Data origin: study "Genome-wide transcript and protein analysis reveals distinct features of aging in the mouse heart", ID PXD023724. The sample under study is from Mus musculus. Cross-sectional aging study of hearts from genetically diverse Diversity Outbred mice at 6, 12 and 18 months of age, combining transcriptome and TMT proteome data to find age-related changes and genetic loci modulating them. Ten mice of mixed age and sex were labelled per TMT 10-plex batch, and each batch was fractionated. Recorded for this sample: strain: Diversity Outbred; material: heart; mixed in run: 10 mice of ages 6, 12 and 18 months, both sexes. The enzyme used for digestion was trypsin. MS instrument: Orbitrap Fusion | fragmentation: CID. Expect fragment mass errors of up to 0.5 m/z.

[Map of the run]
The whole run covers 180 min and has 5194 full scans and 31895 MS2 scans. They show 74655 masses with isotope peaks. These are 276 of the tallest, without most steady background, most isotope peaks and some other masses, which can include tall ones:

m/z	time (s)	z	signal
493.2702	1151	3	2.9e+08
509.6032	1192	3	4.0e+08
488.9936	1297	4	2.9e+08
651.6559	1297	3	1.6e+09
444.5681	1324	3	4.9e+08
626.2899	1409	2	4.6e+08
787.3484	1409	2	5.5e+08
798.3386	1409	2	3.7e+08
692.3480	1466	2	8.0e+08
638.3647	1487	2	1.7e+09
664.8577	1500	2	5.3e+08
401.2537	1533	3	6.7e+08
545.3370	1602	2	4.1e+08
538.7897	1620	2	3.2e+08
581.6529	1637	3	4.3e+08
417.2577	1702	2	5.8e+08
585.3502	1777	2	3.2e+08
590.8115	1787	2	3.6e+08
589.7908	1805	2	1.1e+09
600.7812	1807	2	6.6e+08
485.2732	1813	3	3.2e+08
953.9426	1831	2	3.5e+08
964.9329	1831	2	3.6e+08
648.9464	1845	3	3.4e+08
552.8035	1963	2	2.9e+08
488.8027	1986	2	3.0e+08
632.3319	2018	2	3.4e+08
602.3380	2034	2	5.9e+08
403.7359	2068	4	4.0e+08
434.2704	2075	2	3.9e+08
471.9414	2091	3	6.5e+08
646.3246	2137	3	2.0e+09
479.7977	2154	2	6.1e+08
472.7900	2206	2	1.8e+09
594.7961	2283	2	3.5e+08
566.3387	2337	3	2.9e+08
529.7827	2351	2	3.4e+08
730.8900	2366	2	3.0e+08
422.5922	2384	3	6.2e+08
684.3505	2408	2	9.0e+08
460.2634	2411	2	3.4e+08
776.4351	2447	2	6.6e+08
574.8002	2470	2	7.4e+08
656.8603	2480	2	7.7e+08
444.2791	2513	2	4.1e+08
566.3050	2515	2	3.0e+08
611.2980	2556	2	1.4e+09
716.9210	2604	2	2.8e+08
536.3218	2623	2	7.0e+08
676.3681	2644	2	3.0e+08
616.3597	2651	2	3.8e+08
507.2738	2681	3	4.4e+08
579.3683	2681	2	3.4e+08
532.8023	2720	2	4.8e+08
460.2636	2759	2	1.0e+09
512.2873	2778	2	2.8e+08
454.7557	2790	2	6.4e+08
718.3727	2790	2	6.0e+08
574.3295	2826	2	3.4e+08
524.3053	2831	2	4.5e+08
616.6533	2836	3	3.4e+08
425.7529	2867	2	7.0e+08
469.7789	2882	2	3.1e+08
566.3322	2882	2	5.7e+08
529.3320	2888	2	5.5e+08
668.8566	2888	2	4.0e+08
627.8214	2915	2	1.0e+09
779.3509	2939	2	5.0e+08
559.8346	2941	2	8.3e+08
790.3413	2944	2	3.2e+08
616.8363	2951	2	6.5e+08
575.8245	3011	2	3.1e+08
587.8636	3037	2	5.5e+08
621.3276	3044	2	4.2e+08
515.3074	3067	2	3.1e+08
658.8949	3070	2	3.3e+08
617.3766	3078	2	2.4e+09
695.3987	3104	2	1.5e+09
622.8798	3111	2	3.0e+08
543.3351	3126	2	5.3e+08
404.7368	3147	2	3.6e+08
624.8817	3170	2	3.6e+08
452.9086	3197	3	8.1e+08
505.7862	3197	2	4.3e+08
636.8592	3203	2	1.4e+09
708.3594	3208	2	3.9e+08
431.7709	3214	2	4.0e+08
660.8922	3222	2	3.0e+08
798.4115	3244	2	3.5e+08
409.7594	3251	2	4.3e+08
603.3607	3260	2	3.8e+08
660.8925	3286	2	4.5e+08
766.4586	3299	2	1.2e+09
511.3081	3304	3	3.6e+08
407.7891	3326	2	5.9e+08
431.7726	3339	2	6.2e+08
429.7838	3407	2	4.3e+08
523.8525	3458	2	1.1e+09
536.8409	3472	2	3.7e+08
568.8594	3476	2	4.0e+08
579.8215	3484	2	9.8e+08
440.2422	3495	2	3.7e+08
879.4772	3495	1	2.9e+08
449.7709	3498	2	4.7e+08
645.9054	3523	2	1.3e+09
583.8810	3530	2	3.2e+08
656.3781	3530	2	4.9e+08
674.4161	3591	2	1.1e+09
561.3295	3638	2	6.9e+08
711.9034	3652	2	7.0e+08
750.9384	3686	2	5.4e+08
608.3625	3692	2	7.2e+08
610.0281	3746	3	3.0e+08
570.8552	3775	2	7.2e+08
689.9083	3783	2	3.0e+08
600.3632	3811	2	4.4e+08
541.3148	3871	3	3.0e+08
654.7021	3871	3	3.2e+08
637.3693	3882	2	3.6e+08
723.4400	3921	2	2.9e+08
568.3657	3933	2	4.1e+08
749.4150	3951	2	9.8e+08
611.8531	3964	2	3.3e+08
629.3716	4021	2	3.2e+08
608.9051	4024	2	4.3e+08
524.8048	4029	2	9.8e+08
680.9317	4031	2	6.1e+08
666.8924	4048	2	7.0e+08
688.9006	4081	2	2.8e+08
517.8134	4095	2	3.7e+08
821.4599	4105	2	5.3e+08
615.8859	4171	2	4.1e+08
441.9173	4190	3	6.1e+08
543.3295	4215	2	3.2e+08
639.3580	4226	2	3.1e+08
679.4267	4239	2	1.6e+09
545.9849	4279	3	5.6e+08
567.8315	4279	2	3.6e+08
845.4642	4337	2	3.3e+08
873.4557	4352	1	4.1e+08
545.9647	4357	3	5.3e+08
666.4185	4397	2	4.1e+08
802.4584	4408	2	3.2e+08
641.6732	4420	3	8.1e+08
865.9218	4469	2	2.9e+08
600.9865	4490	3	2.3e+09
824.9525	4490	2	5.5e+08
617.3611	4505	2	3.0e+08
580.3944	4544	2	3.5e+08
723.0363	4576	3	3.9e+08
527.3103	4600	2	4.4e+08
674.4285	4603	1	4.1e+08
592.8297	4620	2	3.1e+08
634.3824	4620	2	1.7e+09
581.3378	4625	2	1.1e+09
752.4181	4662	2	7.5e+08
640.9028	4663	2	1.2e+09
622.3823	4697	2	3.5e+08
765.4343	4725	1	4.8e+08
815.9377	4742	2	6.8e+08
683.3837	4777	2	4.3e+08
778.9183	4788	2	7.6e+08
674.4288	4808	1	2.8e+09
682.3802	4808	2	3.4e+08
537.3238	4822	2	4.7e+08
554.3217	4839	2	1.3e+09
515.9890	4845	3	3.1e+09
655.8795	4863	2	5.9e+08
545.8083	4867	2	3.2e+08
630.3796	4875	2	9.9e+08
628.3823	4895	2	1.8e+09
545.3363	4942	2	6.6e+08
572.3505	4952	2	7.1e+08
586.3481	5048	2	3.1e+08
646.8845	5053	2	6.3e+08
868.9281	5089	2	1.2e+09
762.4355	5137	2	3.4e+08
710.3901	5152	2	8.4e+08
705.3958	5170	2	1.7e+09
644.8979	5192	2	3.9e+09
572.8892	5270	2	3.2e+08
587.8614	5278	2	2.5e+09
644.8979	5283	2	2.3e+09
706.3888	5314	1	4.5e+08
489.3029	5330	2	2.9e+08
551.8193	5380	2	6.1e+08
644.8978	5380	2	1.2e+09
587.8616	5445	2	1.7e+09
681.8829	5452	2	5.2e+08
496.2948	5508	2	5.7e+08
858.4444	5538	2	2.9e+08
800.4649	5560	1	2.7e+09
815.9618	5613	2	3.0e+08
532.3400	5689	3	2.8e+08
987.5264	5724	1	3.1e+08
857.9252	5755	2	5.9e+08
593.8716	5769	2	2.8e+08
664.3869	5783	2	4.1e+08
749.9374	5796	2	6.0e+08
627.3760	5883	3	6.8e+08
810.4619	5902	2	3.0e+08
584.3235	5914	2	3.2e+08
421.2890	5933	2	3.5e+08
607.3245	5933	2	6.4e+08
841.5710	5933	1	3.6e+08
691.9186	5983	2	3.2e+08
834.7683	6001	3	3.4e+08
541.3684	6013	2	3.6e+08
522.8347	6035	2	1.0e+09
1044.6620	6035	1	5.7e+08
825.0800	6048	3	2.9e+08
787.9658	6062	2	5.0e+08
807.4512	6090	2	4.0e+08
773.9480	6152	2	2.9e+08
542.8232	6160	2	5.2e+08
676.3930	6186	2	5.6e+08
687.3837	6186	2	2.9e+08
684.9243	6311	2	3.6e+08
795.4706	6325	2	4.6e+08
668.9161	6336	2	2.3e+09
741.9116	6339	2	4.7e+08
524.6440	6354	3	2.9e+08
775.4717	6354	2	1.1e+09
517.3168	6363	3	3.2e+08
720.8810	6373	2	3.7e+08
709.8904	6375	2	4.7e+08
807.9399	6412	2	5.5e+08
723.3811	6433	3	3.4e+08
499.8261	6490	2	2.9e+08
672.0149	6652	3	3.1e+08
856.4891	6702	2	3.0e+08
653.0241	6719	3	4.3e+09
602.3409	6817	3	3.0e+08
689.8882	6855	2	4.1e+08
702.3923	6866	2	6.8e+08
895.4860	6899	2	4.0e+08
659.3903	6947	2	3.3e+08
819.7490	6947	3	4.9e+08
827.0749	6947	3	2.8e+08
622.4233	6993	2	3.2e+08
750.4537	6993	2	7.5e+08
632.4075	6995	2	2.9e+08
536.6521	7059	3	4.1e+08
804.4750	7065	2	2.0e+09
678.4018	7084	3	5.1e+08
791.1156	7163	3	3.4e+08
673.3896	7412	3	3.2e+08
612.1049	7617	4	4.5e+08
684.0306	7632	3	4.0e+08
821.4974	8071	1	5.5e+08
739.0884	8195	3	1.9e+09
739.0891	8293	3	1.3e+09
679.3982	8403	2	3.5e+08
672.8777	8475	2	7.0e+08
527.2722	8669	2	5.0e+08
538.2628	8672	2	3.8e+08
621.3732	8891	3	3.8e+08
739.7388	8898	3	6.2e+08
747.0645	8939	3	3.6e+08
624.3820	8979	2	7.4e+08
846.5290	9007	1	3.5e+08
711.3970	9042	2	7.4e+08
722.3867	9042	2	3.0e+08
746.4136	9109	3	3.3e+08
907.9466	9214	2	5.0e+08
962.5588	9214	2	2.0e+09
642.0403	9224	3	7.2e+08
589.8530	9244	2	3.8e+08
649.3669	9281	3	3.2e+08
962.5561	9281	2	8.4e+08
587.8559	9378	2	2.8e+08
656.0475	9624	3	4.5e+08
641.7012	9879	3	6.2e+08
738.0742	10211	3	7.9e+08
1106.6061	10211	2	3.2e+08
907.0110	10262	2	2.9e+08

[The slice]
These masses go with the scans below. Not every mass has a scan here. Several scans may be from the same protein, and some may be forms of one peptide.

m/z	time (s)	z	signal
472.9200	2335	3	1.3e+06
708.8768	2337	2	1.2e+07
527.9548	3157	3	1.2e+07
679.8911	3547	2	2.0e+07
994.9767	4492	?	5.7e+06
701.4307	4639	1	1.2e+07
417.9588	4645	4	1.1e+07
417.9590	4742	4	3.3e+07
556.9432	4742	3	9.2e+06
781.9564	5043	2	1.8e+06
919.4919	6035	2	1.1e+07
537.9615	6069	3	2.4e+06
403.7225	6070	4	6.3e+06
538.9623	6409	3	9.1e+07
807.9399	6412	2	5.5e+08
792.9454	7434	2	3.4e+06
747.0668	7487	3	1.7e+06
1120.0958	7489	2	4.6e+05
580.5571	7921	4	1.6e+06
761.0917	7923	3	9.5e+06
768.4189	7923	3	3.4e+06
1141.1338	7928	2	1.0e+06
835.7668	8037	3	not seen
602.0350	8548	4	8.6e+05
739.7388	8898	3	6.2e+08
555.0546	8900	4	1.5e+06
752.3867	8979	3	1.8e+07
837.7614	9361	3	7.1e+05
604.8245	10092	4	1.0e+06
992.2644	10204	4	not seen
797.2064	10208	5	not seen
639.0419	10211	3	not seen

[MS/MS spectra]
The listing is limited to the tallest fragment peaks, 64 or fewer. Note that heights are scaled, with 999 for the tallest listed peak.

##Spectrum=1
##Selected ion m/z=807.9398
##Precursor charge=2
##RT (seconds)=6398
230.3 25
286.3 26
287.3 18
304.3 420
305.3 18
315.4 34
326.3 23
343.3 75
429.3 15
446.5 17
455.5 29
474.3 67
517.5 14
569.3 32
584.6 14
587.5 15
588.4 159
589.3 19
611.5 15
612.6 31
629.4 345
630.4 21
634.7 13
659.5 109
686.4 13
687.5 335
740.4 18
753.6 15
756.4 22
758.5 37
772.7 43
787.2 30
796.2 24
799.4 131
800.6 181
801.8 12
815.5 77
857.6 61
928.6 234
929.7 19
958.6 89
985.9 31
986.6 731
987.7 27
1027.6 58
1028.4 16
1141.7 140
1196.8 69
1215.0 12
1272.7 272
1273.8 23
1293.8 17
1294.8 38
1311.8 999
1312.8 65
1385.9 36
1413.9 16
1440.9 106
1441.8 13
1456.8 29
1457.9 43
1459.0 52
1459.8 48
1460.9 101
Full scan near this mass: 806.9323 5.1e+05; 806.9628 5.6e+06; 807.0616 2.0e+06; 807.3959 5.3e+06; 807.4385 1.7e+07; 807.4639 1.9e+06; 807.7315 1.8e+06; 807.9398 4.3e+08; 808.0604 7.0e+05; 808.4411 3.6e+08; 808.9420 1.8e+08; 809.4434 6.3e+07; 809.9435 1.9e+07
Assignment: [+229.1629]-IMNVIGEPIDER (99%)
Source protein: ATP synthase F(1) complex catalytic subunit beta, mitochondrial (Atp5f1b, P56480)
Fragment annotation:
286.3	y2-H2O
304.3	y2
315.4	a1
343.3	b1
474.3	b2
588.4	b3
589.3	b3 isotope
629.4	y5
630.4	y5 isotope
659.5	a4
687.5	b4
740.4	y6-H2O
758.5	y6
772.7	a5
800.6	b5
801.8	b5 isotope
815.5	y7
857.6	b6
928.6	y8
929.7	y8 isotope
958.6	a7
986.6	b7
987.7	b7 isotope
1027.6	y9
1028.4	y9 isotope
1141.7	y10
1196.8	b9
1272.7	y11
1273.8	y11 isotope
1293.8	b10-H2O
1294.8	b10-NH3
1311.8	b10
1312.8	b10 isotope
1440.9	b11
1441.8	b11 isotope

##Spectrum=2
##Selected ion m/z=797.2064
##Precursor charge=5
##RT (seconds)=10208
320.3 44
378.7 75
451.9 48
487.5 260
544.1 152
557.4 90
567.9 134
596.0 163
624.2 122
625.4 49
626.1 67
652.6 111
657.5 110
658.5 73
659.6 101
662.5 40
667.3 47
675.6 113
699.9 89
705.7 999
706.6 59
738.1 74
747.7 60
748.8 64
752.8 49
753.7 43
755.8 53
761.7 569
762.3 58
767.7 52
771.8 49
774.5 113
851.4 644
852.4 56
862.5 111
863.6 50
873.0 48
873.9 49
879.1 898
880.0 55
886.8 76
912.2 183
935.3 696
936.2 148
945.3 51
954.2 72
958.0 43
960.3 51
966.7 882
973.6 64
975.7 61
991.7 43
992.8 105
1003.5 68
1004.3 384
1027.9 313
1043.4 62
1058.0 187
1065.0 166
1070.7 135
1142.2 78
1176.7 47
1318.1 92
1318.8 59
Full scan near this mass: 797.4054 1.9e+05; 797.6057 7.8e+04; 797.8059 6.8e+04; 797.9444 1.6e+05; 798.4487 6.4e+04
Assignment: [+229.1629]-GSITSVQAIYVPADDLTDPAPATTFAHLDATTVLSR and a potassium ion in place of a proton (+37.956 Da), position not fixed by the fragments (40%)
Source protein: ATP synthase F(1) complex catalytic subunit beta, mitochondrial (Atp5f1b, P56480), if the peptide is right
Fragment annotation:
487.5	b3
544.1	b9++
624.2	y18+++
657.5	b5-H2O
659.6	y6-NH3
675.6	b5
747.7	y7
774.5	b6
851.4	y16++
862.5	y8
863.6	y8 isotope
879.1	y25+++
886.8	y17++
912.2	y26+++
935.3	y18++
973.6	b8
975.7	y9
992.8	y19++
1004.3	y28+++
1027.9	y29+++
1043.4	y20++
1058.0	b18++
1318.1	y25++ or b24-H2O++

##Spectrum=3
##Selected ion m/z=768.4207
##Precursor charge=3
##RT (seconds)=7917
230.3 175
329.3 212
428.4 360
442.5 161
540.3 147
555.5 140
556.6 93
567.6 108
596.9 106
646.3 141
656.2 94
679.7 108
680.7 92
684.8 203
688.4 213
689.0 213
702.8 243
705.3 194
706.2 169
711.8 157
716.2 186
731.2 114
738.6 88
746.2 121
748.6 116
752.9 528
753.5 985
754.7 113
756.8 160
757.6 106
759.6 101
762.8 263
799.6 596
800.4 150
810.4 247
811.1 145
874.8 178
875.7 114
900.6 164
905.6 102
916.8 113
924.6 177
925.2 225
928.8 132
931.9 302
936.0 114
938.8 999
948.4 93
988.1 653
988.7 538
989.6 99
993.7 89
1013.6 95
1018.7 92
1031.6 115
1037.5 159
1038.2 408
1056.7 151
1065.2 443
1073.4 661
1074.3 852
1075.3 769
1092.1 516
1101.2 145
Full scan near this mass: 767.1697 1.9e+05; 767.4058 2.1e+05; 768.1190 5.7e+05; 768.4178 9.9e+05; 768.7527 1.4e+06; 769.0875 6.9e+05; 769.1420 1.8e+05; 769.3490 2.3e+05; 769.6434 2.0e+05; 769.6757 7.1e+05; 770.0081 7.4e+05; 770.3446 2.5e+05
Assignment: no confident match

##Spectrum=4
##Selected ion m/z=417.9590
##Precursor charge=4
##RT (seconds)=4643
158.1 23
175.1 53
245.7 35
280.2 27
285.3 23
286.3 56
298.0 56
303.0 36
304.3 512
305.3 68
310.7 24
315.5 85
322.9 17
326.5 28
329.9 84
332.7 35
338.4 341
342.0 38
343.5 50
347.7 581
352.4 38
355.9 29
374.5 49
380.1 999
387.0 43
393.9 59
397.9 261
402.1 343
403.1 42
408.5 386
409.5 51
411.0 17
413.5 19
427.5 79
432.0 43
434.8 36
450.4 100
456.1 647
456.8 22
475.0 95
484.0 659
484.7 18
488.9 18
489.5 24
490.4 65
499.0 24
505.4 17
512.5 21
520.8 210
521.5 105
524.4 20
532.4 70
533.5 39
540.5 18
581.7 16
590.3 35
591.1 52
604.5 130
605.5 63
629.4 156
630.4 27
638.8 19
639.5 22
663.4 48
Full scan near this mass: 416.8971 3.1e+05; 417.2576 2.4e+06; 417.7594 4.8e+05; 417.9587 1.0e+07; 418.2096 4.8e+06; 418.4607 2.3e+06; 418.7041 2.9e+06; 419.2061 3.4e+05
Assignment: [+229.1629]-IM[+15.9949]NVIGEPIDER and a calcium ion in place of two protons (+37.947 Da), position not fixed by the fragments (90%)
Source protein: ATP synthase F(1) complex catalytic subunit beta, mitochondrial (Atp5f1b, P56480)
Fragment annotation:
175.1	y1
304.3	y2
315.5	y5++ or a1
475.0	y8-H2O++
484.0	y8++
490.4	b2
520.8	b7++
532.4	y4
604.5	b3
605.5	b3 isotope
629.4	y5
630.4	y5 isotope

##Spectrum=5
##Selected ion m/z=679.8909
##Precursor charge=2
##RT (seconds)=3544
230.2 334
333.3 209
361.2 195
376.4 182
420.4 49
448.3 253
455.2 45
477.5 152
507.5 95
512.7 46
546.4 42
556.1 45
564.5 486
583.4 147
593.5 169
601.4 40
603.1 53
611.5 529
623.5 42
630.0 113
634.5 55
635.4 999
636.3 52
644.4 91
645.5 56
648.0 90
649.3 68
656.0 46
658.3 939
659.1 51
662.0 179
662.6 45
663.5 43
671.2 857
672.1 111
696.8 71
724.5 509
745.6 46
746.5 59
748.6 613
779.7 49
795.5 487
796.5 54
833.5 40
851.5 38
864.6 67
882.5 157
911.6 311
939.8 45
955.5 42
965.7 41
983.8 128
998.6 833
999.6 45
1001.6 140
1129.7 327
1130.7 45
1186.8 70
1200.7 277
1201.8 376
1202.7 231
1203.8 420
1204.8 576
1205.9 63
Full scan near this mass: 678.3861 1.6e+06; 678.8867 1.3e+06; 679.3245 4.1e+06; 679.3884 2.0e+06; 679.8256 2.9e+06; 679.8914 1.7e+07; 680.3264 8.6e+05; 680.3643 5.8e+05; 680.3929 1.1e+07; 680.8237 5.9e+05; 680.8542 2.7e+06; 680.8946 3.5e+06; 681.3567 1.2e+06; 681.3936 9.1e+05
Assignment: [+229.1629]-MSYIASTK[+229.1629] (99%)
Source protein: Catenin alpha-3 (Ctnna3, Q65CL1)
Fragment annotation:
333.3	a1
361.2	b1
376.4	y1
420.4	a2
448.3	b2
477.5	y2
546.4	y3-H2O
564.5	y3
583.4	a3
593.5	b3-H2O
611.5	b3
635.4	y4
636.3	y4 isotope
671.2	precursor-H2O++
724.5	b4
748.6	y5
795.5	b5
796.5	b5 isotope
864.6	b6-H2O
882.5	b6
911.6	y6
965.7	b7-H2O
983.8	b7
998.6	y7
999.6	y7 isotope

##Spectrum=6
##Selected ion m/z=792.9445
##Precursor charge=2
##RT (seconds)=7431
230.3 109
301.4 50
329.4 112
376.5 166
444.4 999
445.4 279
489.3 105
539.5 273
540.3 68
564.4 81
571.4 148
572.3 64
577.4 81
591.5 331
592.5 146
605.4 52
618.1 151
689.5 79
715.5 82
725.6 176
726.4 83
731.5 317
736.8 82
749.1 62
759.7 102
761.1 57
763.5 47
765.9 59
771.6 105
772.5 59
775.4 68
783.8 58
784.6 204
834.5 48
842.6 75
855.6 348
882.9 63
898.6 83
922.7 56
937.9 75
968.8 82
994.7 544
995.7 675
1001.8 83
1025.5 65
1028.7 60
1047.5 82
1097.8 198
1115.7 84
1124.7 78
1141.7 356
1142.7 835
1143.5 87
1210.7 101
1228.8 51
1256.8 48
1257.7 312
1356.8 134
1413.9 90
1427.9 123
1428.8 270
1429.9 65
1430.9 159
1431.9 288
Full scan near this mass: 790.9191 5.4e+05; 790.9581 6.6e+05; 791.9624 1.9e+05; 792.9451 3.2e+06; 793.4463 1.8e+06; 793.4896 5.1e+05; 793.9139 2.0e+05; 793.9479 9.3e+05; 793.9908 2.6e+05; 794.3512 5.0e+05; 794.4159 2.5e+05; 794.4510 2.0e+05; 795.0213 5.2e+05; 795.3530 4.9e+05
Assignment: [+229.1629]-VDFPATWYK[+229.1629] (99%)
Source protein: Obscurin-like protein 1 (Obsl1, D3YYU8)
Fragment annotation:
301.4	a1
329.4	b1
376.5	y1
444.4	b2
445.4	b2 isotope
539.5	y2
540.3	y2 isotope
571.4	y7++
591.5	b3
592.5	b3 isotope
725.6	y3
726.4	y3 isotope
731.5	a5
842.6	b6-H2O
994.7	y6
1028.7	b7-H2O
1124.7	y7-NH3
1141.7	y7
1256.8	y8

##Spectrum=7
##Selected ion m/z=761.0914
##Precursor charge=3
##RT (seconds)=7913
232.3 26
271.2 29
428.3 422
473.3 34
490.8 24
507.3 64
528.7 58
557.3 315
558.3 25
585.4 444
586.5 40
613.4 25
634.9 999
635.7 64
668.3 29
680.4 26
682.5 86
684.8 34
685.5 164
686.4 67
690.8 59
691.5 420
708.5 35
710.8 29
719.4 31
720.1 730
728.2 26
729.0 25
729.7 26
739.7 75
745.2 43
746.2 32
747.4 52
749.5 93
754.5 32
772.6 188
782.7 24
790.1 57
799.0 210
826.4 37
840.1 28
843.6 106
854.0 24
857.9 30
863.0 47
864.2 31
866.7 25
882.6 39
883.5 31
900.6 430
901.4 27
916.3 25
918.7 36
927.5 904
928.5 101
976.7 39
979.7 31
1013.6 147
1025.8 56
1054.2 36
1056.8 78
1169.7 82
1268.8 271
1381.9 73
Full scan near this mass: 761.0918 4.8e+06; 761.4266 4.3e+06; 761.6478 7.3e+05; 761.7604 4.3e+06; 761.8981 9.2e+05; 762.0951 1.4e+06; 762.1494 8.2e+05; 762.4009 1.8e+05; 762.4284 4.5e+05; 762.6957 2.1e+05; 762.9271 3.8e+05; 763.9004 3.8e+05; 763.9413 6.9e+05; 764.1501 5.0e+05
Assignment: [+229.1629]-VIIEDEQLVLGASQEPVGR (99%)
Source protein: Twinfilin-2 (Twf2, Q9Z0P5)
Fragment annotation:
232.3	y2
428.3	y4
507.3	y10++
557.3	y5
558.3	y5 isotope
585.4	b8++
613.4	y12++
634.9	b9++
682.5	b10-H2O++
685.5	y6
686.4	y6 isotope
691.5	b10++
720.1	b11++
754.5	y7-H2O
772.6	y7
790.1	b13-H2O++
799.0	b13++
843.6	y8
854.0	b14-H2O++
863.0	b14++
882.6	y9-H2O
900.6	y9
901.4	y9 isotope
918.7	b15-H2O++
927.5	b15++
1013.6	y10
1025.8	b17++
1054.2	b18++
1056.8	b7
1169.7	b8
1268.8	b9
1381.9	b10

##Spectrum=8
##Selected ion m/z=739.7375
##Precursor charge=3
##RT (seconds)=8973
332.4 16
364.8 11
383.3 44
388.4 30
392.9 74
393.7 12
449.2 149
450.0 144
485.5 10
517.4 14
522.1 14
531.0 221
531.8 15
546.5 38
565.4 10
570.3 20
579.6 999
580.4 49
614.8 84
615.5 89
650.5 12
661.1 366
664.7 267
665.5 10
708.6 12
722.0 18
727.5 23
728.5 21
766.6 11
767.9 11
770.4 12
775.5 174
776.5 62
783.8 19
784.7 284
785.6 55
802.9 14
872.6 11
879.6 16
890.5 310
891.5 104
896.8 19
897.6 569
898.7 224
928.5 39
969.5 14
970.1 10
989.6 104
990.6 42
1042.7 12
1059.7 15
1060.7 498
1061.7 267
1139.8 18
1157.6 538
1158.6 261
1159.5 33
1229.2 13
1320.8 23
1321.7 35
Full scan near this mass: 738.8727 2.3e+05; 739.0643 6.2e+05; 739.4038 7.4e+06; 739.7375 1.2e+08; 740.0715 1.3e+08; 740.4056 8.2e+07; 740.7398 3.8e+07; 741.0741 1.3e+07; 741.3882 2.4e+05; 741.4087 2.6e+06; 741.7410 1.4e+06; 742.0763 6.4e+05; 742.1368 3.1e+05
Assignment: [+229.1629]-AIAELGIYPAVDPLDSTSR (99%)
Source protein: ATP synthase F(1) complex catalytic subunit beta, mitochondrial (Atp5f1b, P56480)
Fragment annotation:
388.4	y7++
392.9	b6++
531.0	y10++
579.6	y11++ or b9++
614.8	b10++
661.1	y12++
664.7	b11++
727.5	b5
775.5	y7
776.5	y7 isotope
784.7	b6
785.6	b6 isotope
890.5	y8
891.5	y8 isotope
897.6	b7
898.7	b7 isotope
989.6	y9
990.6	y9 isotope
1060.7	b8
1061.7	b8 isotope
1157.6	y11
1158.6	y11 isotope
1320.8	y12

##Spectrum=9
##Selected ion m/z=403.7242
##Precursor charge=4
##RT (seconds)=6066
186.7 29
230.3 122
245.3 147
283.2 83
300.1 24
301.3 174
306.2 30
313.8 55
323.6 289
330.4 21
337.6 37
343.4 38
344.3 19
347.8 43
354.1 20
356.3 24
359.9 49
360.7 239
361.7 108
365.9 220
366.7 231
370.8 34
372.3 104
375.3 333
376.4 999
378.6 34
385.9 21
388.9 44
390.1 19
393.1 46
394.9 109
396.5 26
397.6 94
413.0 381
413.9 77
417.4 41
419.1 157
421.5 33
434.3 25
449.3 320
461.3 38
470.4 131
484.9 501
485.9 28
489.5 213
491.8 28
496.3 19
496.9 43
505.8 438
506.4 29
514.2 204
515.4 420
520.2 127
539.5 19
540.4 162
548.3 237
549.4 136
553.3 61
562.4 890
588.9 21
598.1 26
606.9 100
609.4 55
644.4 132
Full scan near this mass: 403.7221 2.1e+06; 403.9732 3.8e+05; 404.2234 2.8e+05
Assignment: [+229.1629]-AVDEAADALLK[+229.1629] with a potassium ion in place of a proton (+37.956 Da); the site is not settled (90%)
Source protein: MICOS complex subunit Mic60 (Immt, Q8CAQ8)
Fragment annotation:
245.3	y2++
301.3	b1
372.3	a2
376.4	y1
449.3	y6++
470.4	b7++
484.9	y7++
489.5	y2
505.8	b8++
515.4	b3
562.4	b9++
606.9	y9++
644.4	b4

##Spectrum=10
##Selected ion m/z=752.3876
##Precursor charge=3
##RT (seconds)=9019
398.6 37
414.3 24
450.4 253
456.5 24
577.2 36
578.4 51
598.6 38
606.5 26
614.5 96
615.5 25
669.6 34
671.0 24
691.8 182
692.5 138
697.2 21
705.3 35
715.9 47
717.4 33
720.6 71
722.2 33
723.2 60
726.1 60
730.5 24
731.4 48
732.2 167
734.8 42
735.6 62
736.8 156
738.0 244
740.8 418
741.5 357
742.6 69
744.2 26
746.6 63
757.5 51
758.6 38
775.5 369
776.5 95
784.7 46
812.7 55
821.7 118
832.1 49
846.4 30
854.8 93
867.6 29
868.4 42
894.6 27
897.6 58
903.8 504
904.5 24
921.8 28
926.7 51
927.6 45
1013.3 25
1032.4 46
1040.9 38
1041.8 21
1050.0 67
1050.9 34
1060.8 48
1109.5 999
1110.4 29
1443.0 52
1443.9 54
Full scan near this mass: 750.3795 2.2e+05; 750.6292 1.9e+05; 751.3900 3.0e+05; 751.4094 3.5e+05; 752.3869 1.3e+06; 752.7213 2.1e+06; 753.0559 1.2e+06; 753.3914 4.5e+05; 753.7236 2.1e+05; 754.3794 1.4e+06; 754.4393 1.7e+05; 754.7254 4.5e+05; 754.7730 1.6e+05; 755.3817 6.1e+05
Assignment: [+229.1629]-AIAELGIYPAVDPLDSTSR, carrying a potassium ion in place of a proton (+37.956 Da) at an undetermined site (40%)
Source protein: ATP synthase F(1) complex catalytic subunit beta, mitochondrial (Atp5f1b, P56480), if the peptide is right
Fragment annotation:
414.3	b2
450.4	y4
598.6	y11++
614.5	b4
615.5	b4 isotope
732.2	b12-H2O++
736.8	y13++
740.8	b12++
757.5	y7-H2O
775.5	y7
776.5	y7 isotope
784.7	b6
821.7	y15++
897.6	b7
903.8	b15++
921.8	y17++
1060.8	b8

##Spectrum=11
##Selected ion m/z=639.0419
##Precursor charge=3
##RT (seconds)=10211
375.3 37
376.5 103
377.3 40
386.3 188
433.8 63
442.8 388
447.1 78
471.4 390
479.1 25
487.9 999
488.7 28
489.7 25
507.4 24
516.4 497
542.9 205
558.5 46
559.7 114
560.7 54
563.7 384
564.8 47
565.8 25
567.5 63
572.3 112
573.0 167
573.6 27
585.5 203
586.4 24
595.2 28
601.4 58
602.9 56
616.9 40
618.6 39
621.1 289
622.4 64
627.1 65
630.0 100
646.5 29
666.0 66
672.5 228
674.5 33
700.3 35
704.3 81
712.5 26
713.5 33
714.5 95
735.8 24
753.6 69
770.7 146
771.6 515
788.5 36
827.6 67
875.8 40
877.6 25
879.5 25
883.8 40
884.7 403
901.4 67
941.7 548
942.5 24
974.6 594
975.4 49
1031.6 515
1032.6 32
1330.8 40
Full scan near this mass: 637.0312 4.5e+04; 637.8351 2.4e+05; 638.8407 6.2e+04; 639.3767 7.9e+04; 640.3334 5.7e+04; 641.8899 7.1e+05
Assignment: [+229.1629]-TLVEVLGPYEPLLSR (99%)
Source protein: Reticulophagy regulator 3 (Retreg3, Q9CQV4)
Fragment annotation:
375.3	y3
386.3	b5++
442.8	b6++
471.4	b7++
487.9	y8++
516.4	y9++
567.5	y5-H2O
573.0	y10++
585.5	y5
586.4	y5 isotope
622.4	y11++
666.0	b10++
672.5	b4
714.5	y6
753.6	b5-H2O
771.6	b5
827.6	b13++
877.6	y7
884.7	b6
941.7	b7
942.5	b7 isotope
974.6	y8
1031.6	y9
1032.6	y9 isotope
1330.8	b10

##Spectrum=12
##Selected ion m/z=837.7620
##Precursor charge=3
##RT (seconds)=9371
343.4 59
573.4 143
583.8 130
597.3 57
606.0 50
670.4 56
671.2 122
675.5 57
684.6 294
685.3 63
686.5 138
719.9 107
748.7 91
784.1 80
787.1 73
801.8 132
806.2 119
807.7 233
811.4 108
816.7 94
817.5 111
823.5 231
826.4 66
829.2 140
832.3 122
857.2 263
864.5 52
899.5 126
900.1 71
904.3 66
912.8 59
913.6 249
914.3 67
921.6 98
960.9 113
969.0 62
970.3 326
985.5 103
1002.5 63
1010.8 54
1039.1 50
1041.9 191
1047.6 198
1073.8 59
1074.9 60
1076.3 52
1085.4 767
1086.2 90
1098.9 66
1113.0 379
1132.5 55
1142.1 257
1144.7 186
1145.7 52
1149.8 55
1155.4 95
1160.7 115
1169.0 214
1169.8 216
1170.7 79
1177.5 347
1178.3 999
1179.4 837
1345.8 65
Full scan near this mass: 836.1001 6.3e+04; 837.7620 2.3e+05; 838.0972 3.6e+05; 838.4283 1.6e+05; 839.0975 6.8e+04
Assignment: [+229.1629]-LSLQNC[+57.0215]GLTEAGC[+57.0215]GILPGMLR and a sodium ion in place of a proton (+21.982 Da), position not fixed by the fragments (40%)
Source protein: Ribonuclease inhibitor (Rnh1, Q91VI7), if the peptide is right
Fragment annotation:
343.4	b1
573.4	y5
675.5	b10-H2O++
684.6	b10++
686.5	y6
719.9	b11++
748.7	b12++
784.1	y15++
857.2	b14++
913.6	b15++
970.3	b16++
1002.5	b7
1041.9	y19++
1073.8	y10
1085.4	y20++
1113.0	b19++
1144.7	y11
1145.7	y11 isotope
1169.0	b20++

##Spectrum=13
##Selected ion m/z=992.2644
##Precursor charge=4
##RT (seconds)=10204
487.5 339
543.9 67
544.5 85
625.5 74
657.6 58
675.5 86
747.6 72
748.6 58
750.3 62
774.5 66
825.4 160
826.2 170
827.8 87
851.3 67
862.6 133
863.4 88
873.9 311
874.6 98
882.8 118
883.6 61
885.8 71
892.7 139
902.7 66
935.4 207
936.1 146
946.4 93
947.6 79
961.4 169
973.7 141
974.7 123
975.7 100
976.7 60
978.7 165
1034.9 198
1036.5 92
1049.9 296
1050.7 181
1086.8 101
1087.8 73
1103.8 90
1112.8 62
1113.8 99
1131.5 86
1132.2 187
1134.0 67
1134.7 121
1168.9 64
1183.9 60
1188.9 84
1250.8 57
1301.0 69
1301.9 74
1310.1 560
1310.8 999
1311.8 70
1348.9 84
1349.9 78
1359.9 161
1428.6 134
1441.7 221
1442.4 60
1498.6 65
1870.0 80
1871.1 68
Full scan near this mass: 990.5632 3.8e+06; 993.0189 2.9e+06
Assignment: [+229.1629]-GSITSVQAIYVPADDLTDPAPATTFAHLDATTVLSR + a sodium ion in place of a proton (+21.982 Da) (site open) (40%)
Source protein: ATP synthase F(1) complex catalytic subunit beta, mitochondrial (Atp5f1b, P56480), if the peptide is right
Fragment annotation:
487.5	b3 or b8++
625.5	b10++
675.5	b5
747.6	y7
774.5	b6
851.3	y16++
862.6	y8
863.4	y8 isotope
874.6	a7
902.7	b7
935.4	y18++
973.7	b8
1049.9	b18++
1086.8	b9
1087.8	b9 isotope
1112.8	y10
1183.9	y11
1310.1	y25++
1348.9	b11
1349.9	b11 isotope

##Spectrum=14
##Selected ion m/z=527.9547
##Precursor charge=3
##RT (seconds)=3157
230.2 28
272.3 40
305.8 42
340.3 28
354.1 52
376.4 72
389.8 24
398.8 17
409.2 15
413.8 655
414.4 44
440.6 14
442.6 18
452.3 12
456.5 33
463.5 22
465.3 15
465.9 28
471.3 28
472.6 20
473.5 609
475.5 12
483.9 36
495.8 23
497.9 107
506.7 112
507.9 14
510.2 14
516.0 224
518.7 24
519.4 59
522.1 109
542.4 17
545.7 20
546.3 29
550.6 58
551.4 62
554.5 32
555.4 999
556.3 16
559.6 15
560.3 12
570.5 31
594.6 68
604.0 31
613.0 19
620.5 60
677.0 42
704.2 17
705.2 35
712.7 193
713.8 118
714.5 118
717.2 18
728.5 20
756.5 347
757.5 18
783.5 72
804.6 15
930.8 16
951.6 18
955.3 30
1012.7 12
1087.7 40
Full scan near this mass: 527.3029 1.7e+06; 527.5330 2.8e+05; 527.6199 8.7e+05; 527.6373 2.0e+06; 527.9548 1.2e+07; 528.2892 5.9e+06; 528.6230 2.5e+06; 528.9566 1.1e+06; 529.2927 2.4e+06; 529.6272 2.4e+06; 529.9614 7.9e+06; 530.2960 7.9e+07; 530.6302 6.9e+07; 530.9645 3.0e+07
Assignment: [+229.1629]-IINADSEDPK[+229.1629] with a sodium ion in place of a proton (+21.982 Da) (unlocalised) (90%)
Source protein: 26S proteasome regulatory subunit 7 (Psmc2, P46471)
Fragment annotation:
305.8	y3++
376.4	y1
413.8	y5++
471.3	y6++
473.5	y2
497.9	y7-H2O++
506.7	y7++
522.1	precursor-H2O+++
546.3	b8-H2O++
555.4	b8++
570.5	b3
604.0	b9++
620.5	y9++
756.5	b5
757.5	b5 isotope

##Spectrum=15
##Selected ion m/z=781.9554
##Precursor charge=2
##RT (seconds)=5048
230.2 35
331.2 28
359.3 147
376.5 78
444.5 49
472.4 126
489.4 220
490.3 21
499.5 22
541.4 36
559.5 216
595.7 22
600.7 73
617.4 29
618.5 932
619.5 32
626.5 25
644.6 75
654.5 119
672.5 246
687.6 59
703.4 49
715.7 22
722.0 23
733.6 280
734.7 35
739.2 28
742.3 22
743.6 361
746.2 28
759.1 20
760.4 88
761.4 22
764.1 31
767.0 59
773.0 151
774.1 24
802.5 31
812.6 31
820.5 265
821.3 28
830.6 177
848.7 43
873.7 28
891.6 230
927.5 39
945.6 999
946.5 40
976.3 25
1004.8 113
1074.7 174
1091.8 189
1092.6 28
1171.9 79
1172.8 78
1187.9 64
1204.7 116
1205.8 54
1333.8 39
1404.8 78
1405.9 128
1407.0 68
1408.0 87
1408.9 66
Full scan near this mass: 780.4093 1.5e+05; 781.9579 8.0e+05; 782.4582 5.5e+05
Assignment: [+229.1629]-ELSLASN[+0.9840]ELK[+229.1629] (99%)
Source protein: Ribonuclease inhibitor (Rnh1, Q91VI7)
Fragment annotation:
331.2	a1
359.3	b1
376.5	y1
444.5	a2
472.4	b2
489.4	y2
490.3	y2 isotope
541.4	b3-H2O
559.5	b3
618.5	y3
619.5	y3 isotope
644.6	a4
654.5	b4-H2O
672.5	b4
733.6	y4
734.7	y4 isotope
743.6	b5
773.0	precursor-H2O++
802.5	y5-H2O
812.6	b6-H2O
820.5	y5
830.6	b6
873.7	y6-H2O
891.6	y6
927.5	b7-H2O
945.6	b7
946.5	b7 isotope
1004.8	y7
1074.7	b8
1091.8	y8
1092.6	y8 isotope
1204.7	y9
1205.8	y9 isotope

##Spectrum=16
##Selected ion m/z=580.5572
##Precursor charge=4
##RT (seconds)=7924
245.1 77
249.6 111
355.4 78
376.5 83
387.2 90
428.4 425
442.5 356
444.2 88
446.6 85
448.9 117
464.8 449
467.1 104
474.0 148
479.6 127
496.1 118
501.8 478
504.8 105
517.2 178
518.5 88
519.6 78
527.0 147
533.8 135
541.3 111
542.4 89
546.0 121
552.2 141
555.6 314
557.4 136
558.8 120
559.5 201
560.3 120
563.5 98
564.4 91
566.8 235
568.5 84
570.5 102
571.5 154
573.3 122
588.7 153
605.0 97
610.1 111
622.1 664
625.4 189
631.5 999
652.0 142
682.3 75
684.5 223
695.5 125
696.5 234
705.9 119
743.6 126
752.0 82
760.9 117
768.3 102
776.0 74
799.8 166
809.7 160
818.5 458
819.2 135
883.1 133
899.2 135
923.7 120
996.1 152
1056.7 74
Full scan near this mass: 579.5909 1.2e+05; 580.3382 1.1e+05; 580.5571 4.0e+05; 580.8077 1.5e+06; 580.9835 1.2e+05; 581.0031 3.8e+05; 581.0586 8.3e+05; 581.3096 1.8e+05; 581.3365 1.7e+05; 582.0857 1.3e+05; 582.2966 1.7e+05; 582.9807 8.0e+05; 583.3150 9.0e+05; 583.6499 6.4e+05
Assignment: [+229.1629]-VIIEDEQLVLGASQEPVGR with a calcium ion in place of two protons (+37.947 Da) (unlocalised) (30%)
Source protein: Twinfilin-2 (Twf2, Q9Z0P5), if the peptide is right
Fragment annotation:
428.4	y4
442.5	b2
555.6	b3
682.3	b10-H2O++
684.5	b4
696.5	y13++
760.9	y14++
818.5	y15++
883.1	y16++
996.1	y18++
1056.7	b7

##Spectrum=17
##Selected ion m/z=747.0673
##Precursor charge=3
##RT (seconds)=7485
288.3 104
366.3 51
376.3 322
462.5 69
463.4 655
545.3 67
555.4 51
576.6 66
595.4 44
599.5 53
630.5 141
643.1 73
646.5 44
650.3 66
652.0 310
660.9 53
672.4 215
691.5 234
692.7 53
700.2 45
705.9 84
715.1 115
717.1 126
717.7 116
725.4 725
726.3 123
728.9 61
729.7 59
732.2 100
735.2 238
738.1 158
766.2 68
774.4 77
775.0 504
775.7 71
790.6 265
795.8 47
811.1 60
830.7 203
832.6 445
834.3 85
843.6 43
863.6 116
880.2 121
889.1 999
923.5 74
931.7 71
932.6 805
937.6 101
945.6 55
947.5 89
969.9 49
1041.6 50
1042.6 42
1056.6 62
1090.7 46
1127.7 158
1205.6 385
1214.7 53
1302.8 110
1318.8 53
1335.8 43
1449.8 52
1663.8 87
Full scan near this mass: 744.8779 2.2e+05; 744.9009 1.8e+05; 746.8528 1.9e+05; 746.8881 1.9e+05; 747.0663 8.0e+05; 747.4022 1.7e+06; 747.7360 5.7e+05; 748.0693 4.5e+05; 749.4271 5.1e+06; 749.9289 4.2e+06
Assignment: [+229.1629]-N[+0.9840]SLTALDDNQFVDISK[+229.1629] (95%)
Source protein: Catenin alpha-3 (Ctnna3, Q65CL1)
Fragment annotation:
376.3	y1
463.4	y2
545.3	b3
576.6	y3
643.1	b10-H2O++
646.5	b4
652.0	b10++
691.5	y4
692.7	y4 isotope
717.7	b5
725.4	b11++
766.2	b12-H2O++
775.0	b12++
790.6	y5
830.7	b6
832.6	b13++
880.2	b14-H2O++
889.1	b14++
923.5	b15-H2O++
932.6	b15++
937.6	y6
945.6	b7
1302.8	b10
1449.8	b11
1663.8	b13

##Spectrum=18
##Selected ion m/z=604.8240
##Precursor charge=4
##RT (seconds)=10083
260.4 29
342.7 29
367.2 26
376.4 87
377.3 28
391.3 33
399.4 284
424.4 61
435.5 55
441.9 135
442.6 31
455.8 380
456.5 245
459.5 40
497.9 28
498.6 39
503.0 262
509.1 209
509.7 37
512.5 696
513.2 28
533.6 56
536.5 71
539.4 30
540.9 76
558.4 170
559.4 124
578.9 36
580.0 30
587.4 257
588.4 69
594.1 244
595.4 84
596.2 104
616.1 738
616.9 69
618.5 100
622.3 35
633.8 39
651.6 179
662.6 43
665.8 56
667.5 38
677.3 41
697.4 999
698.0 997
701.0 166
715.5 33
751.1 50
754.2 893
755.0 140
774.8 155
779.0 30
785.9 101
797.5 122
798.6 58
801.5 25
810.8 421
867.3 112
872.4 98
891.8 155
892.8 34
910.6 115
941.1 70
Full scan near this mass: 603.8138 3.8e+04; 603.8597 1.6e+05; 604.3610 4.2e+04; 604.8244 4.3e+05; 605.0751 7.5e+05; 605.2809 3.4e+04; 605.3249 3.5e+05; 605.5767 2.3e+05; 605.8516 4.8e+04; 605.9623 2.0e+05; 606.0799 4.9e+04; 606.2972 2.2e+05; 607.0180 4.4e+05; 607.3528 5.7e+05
Assignment: [+229.1629]-HGYPLILYDVFPDVC[+57.0215]K[+229.1629] with a sodium ion in place of a proton (+21.982 Da) (unlocalised) (90%)
Source protein: 3-hydroxyisobutyrate dehydrogenase, mitochondrial (Hibadh, Q99L13)
Fragment annotation:
367.2	b1
376.4	y1
377.3	y1 isotope
399.4	b5++
424.4	b2
455.8	b6++
509.1	y6++
512.5	b7++
536.5	y2
558.4	y7++
587.4	b3
588.4	b3 isotope
594.1	b8++
616.1	y8++
618.5	y3-NH3
651.6	b9++
697.4	y9++
701.0	b10++
754.2	y10++
774.8	b11++
797.5	b5
798.6	b5 isotope
810.8	y11++
867.3	y12++
891.8	b13++
910.6	b6
941.1	b14++

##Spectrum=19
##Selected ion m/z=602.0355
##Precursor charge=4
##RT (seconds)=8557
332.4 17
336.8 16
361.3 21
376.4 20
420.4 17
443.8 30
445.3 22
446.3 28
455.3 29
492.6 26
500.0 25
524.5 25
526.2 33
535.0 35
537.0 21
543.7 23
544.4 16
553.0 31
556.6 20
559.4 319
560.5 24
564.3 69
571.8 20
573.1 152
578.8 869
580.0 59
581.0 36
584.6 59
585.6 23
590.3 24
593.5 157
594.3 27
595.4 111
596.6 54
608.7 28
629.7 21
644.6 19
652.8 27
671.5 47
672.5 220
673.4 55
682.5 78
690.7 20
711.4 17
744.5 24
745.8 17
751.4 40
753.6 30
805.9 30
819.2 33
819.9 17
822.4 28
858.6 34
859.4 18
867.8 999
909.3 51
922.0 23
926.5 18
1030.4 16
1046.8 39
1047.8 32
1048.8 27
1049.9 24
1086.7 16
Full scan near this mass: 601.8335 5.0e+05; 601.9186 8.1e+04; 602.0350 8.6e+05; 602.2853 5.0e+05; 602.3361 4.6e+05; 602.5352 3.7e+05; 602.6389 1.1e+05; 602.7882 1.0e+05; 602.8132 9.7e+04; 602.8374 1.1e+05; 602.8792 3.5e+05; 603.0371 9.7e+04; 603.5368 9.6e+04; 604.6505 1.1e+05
Assignment: [+229.1629]-SEIIPMFSNLASDEQDSVR + a calcium ion in place of two protons (+37.947 Da) (site open) (80%)
Source protein: Serine/threonine-protein phosphatase 2A 65 kDa regulatory subunit A alpha isoform (Ppp2r1a, Q76MZ3), if the peptide is right
Fragment annotation:
361.3	y3
446.3	b2
559.4	b3
560.5	b3 isotope
578.8	y10++
672.5	b4
673.4	b4 isotope
867.8	y15++

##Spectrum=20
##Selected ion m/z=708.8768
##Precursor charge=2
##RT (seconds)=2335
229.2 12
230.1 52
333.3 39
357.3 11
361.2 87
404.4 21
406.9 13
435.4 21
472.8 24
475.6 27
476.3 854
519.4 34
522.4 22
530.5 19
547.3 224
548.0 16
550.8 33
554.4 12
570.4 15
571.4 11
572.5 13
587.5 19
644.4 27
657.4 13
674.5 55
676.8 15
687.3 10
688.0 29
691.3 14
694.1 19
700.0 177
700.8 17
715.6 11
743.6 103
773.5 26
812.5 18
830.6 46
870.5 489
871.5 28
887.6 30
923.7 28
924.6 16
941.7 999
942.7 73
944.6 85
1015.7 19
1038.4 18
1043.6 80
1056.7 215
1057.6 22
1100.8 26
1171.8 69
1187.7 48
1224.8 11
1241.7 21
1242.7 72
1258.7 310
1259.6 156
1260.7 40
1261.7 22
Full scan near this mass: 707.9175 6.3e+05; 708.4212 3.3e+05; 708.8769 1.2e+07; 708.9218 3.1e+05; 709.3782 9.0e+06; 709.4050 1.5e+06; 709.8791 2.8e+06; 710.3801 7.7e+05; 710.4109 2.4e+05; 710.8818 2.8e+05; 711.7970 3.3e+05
Assignment: [+229.1629]-MDAPVSGGVGAAR (99%)
Source protein: 3-hydroxyisobutyrate dehydrogenase, mitochondrial (Hibadh, Q99L13)
Fragment annotation:
333.3	a1
361.2	b1
476.3	b2
519.4	a3
547.3	b3
644.4	b4
674.5	y8
700.0	precursor-H2O++
743.6	b5
773.5	y9
812.5	b6-H2O
830.6	b6
870.5	y10
871.5	y10 isotope
887.6	b7
923.7	y11-H2O
941.7	y11
942.7	y11 isotope
944.6	b8
1043.6	b9
1056.7	y12
1057.6	y12 isotope
1100.8	b10
1171.8	b11
1242.7	b12

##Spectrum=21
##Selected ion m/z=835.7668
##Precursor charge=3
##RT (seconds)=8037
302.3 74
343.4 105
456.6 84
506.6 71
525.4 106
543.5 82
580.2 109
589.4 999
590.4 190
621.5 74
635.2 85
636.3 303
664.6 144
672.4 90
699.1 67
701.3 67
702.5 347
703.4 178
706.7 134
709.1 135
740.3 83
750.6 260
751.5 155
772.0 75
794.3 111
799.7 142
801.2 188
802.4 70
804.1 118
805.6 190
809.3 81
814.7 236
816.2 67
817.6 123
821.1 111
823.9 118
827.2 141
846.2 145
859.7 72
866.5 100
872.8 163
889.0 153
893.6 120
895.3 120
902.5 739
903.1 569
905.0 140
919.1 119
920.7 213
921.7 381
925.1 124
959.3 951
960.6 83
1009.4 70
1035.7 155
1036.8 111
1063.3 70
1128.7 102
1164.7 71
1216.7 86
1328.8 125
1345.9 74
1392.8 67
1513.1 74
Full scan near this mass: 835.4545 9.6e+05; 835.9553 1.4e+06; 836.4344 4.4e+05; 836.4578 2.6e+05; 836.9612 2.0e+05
Assignment: [+229.1629]-LSLQNC[+57.0215]GLTEAGC[+57.0215]GILPGM[+15.9949]LR (90%)
Source protein: Ribonuclease inhibitor (Rnh1, Q91VI7)
Fragment annotation:
343.4	b1
525.4	b3-H2O
543.5	b3
589.4	y5
590.4	y5 isotope
636.3	y12-H2O++
664.6	b10-H2O++
702.5	y6
703.4	y6 isotope
709.1	b11++
772.0	y15-H2O++
817.6	b13++
846.2	b14++
872.8	y8
893.6	b15-H2O++
902.5	b15++
959.3	b16++
1216.7	b9
1345.9	b10

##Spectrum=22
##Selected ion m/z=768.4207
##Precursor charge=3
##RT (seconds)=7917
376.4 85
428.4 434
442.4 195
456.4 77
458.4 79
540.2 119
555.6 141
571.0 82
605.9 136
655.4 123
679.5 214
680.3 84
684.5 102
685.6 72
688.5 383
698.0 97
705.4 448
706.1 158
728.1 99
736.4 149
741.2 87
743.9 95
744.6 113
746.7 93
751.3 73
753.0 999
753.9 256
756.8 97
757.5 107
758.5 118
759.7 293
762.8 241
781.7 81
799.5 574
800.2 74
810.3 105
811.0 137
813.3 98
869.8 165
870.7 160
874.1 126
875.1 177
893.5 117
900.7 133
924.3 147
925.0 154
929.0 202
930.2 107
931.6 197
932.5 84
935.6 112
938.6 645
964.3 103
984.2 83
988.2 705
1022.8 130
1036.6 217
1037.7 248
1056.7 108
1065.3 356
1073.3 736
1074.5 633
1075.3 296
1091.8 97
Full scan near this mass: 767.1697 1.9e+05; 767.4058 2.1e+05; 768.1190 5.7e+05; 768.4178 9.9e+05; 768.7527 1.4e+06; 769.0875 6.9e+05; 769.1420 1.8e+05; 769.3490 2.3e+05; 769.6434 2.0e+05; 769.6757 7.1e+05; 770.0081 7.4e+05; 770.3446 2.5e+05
Assignment: no reliable match

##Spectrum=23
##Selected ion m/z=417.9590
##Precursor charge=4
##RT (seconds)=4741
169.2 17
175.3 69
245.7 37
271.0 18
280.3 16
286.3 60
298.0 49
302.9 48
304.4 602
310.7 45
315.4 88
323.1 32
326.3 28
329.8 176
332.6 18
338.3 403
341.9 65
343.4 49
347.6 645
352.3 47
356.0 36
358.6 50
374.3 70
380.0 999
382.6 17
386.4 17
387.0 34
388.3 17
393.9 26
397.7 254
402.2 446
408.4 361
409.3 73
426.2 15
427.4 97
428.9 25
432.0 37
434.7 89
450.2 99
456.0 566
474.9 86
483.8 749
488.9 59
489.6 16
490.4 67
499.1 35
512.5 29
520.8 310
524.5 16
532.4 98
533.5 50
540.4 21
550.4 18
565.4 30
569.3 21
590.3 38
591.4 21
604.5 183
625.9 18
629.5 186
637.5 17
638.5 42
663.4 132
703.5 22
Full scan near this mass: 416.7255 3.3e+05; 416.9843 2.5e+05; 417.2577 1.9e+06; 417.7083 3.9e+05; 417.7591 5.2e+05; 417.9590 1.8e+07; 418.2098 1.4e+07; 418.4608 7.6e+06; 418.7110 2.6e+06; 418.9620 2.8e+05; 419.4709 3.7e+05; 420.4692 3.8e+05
The same precursor as scan 4, but 2 min later. The peaks in common include that scan's b2, b3, b7++, y1, y2, y4, y5 and y8++.
Assignment: [+229.1629]-IM[+15.9949]NVIGEPIDER plus a calcium ion in place of two protons (+37.947 Da), site not determined (90%)
Source protein: ATP synthase F(1) complex catalytic subunit beta, mitochondrial (Atp5f1b, P56480)
Fragment annotation:
175.3	y1
304.4	y2
315.4	a1 or y5++
343.4	b1
427.4	y7++
474.9	y8-H2O++
483.8	y8++
490.4	b2
520.8	b7++
532.4	y4
604.5	b3
629.5	y5
703.5	b4

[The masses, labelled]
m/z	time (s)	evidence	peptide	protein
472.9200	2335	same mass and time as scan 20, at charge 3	[+229.1629]-MDAPVSGGVGAAR	Hibadh
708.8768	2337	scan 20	[+229.1629]-MDAPVSGGVGAAR	Hibadh
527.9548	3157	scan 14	[+229.1629]-IINADSEDPK[+229.1629] plus a sodium ion in place of a proton (+21.982 Da), site not determined	Psmc2
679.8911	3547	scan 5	[+229.1629]-MSYIASTK[+229.1629]	Ctnna3
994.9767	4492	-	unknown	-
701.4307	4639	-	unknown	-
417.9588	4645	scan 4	[+229.1629]-IM[+15.9949]NVIGEPIDER and a calcium ion in place of two protons (+37.947 Da), position not fixed by the fragments	Atp5f1b
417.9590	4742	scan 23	[+229.1629]-IM[+15.9949]NVIGEPIDER and a calcium ion in place of two protons (+37.947 Da), position not fixed by the fragments	Atp5f1b
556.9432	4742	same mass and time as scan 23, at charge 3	[+229.1629]-IM[+15.9949]NVIGEPIDER + a calcium ion in place of two protons (+37.947 Da) (site open)	Atp5f1b
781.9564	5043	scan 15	[+229.1629]-ELSLASN[+0.9840]ELK[+229.1629]	Rnh1
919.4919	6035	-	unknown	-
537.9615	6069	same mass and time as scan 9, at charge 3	[+229.1629]-AVDEAADALLK[+229.1629] + a potassium ion in place of a proton (+37.956 Da) (site open)	Immt
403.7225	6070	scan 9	[+229.1629]-AVDEAADALLK[+229.1629] with a potassium ion in place of a proton (+37.956 Da) (unlocalised)	Immt
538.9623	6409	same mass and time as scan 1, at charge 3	[+229.1629]-IMNVIGEPIDER	Atp5f1b
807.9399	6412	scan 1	[+229.1629]-IMNVIGEPIDER	Atp5f1b
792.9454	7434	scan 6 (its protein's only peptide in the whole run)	[+229.1629]-VDFPATWYK[+229.1629]	Obsl1 (rests on one peptide)
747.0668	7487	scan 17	[+229.1629]-N[+0.9840]SLTALDDNQFVDISK[+229.1629]	Ctnna3
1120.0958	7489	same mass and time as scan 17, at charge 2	[+229.1629]-N[+0.9840]SLTALDDNQFVDISK[+229.1629]	Ctnna3
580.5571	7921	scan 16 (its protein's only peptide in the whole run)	[+229.1629]-VIIEDEQLVLGASQEPVGR and a calcium ion in place of two protons (+37.947 Da), position not fixed by the fragments (only a guess)	Twf2, if the peptide is right (rests on one peptide)
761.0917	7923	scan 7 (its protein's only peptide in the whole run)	[+229.1629]-VIIEDEQLVLGASQEPVGR	Twf2 (rests on one peptide)
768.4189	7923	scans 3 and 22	unknown	-
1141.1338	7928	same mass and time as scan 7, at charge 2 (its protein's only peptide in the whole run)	[+229.1629]-VIIEDEQLVLGASQEPVGR	Twf2 (rests on one peptide)
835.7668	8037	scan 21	[+229.1629]-LSLQNC[+57.0215]GLTEAGC[+57.0215]GILPGM[+15.9949]LR	Rnh1
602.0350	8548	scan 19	[+229.1629]-SEIIPMFSNLASDEQDSVR, carrying a calcium ion in place of two protons (+37.947 Da) at an undetermined site (uncertain)	Ppp2r1a, if the peptide is right
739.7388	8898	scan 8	[+229.1629]-AIAELGIYPAVDPLDSTSR	Atp5f1b
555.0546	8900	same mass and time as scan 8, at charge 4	[+229.1629]-AIAELGIYPAVDPLDSTSR	Atp5f1b
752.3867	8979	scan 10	[+229.1629]-AIAELGIYPAVDPLDSTSR and a potassium ion in place of a proton (+37.956 Da), position not fixed by the fragments (only a guess)	Atp5f1b, if the peptide is right
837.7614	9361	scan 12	[+229.1629]-LSLQNC[+57.0215]GLTEAGC[+57.0215]GILPGMLR plus a sodium ion in place of a proton (+21.982 Da), site not determined (only a guess)	Rnh1, if the peptide is right
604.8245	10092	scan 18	[+229.1629]-HGYPLILYDVFPDVC[+57.0215]K[+229.1629] with a sodium ion in place of a proton (+21.982 Da); the site is not settled	Hibadh
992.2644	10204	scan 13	[+229.1629]-GSITSVQAIYVPADDLTDPAPATTFAHLDATTVLSR with a sodium ion in place of a proton (+21.982 Da) (unlocalised) (only a guess)	Atp5f1b, if the peptide is right
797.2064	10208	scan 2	[+229.1629]-GSITSVQAIYVPADDLTDPAPATTFAHLDATTVLSR + a potassium ion in place of a proton (+37.956 Da) (site open) (only a guess)	Atp5f1b, if the peptide is right
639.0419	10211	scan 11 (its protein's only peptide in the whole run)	[+229.1629]-TLVEVLGPYEPLLSR	Retreg3 (rests on one peptide)

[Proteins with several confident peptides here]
- Scans 1, 4, 8 and 23: 2 peptides of ATP synthase F(1) complex catalytic subunit beta, mitochondrial (Atp5f1b, P56480). These scans cover residues 144-155 and 388-406 of its 529 residues. Scans 2, 10 and 13 may belong here too.
- Scans 5 and 17: 2 peptides of Catenin alpha-3 (Ctnna3, Q65CL1). These scans cover residues 596-611 and 824-831 of its 895 residues.
- Scans 15 and 21: 2 peptides of Ribonuclease inhibitor (Rnh1, Q91VI7). These scans cover residues 85-105 and 283-292 of its 456 residues. Scan 12 may belong here too.
- Scans 18 and 20: 2 peptides of 3-hydroxyisobutyrate dehydrogenase, mitochondrial (Hibadh, Q99L13). These scans cover residues 60-75 and 154-166 of its 335 residues.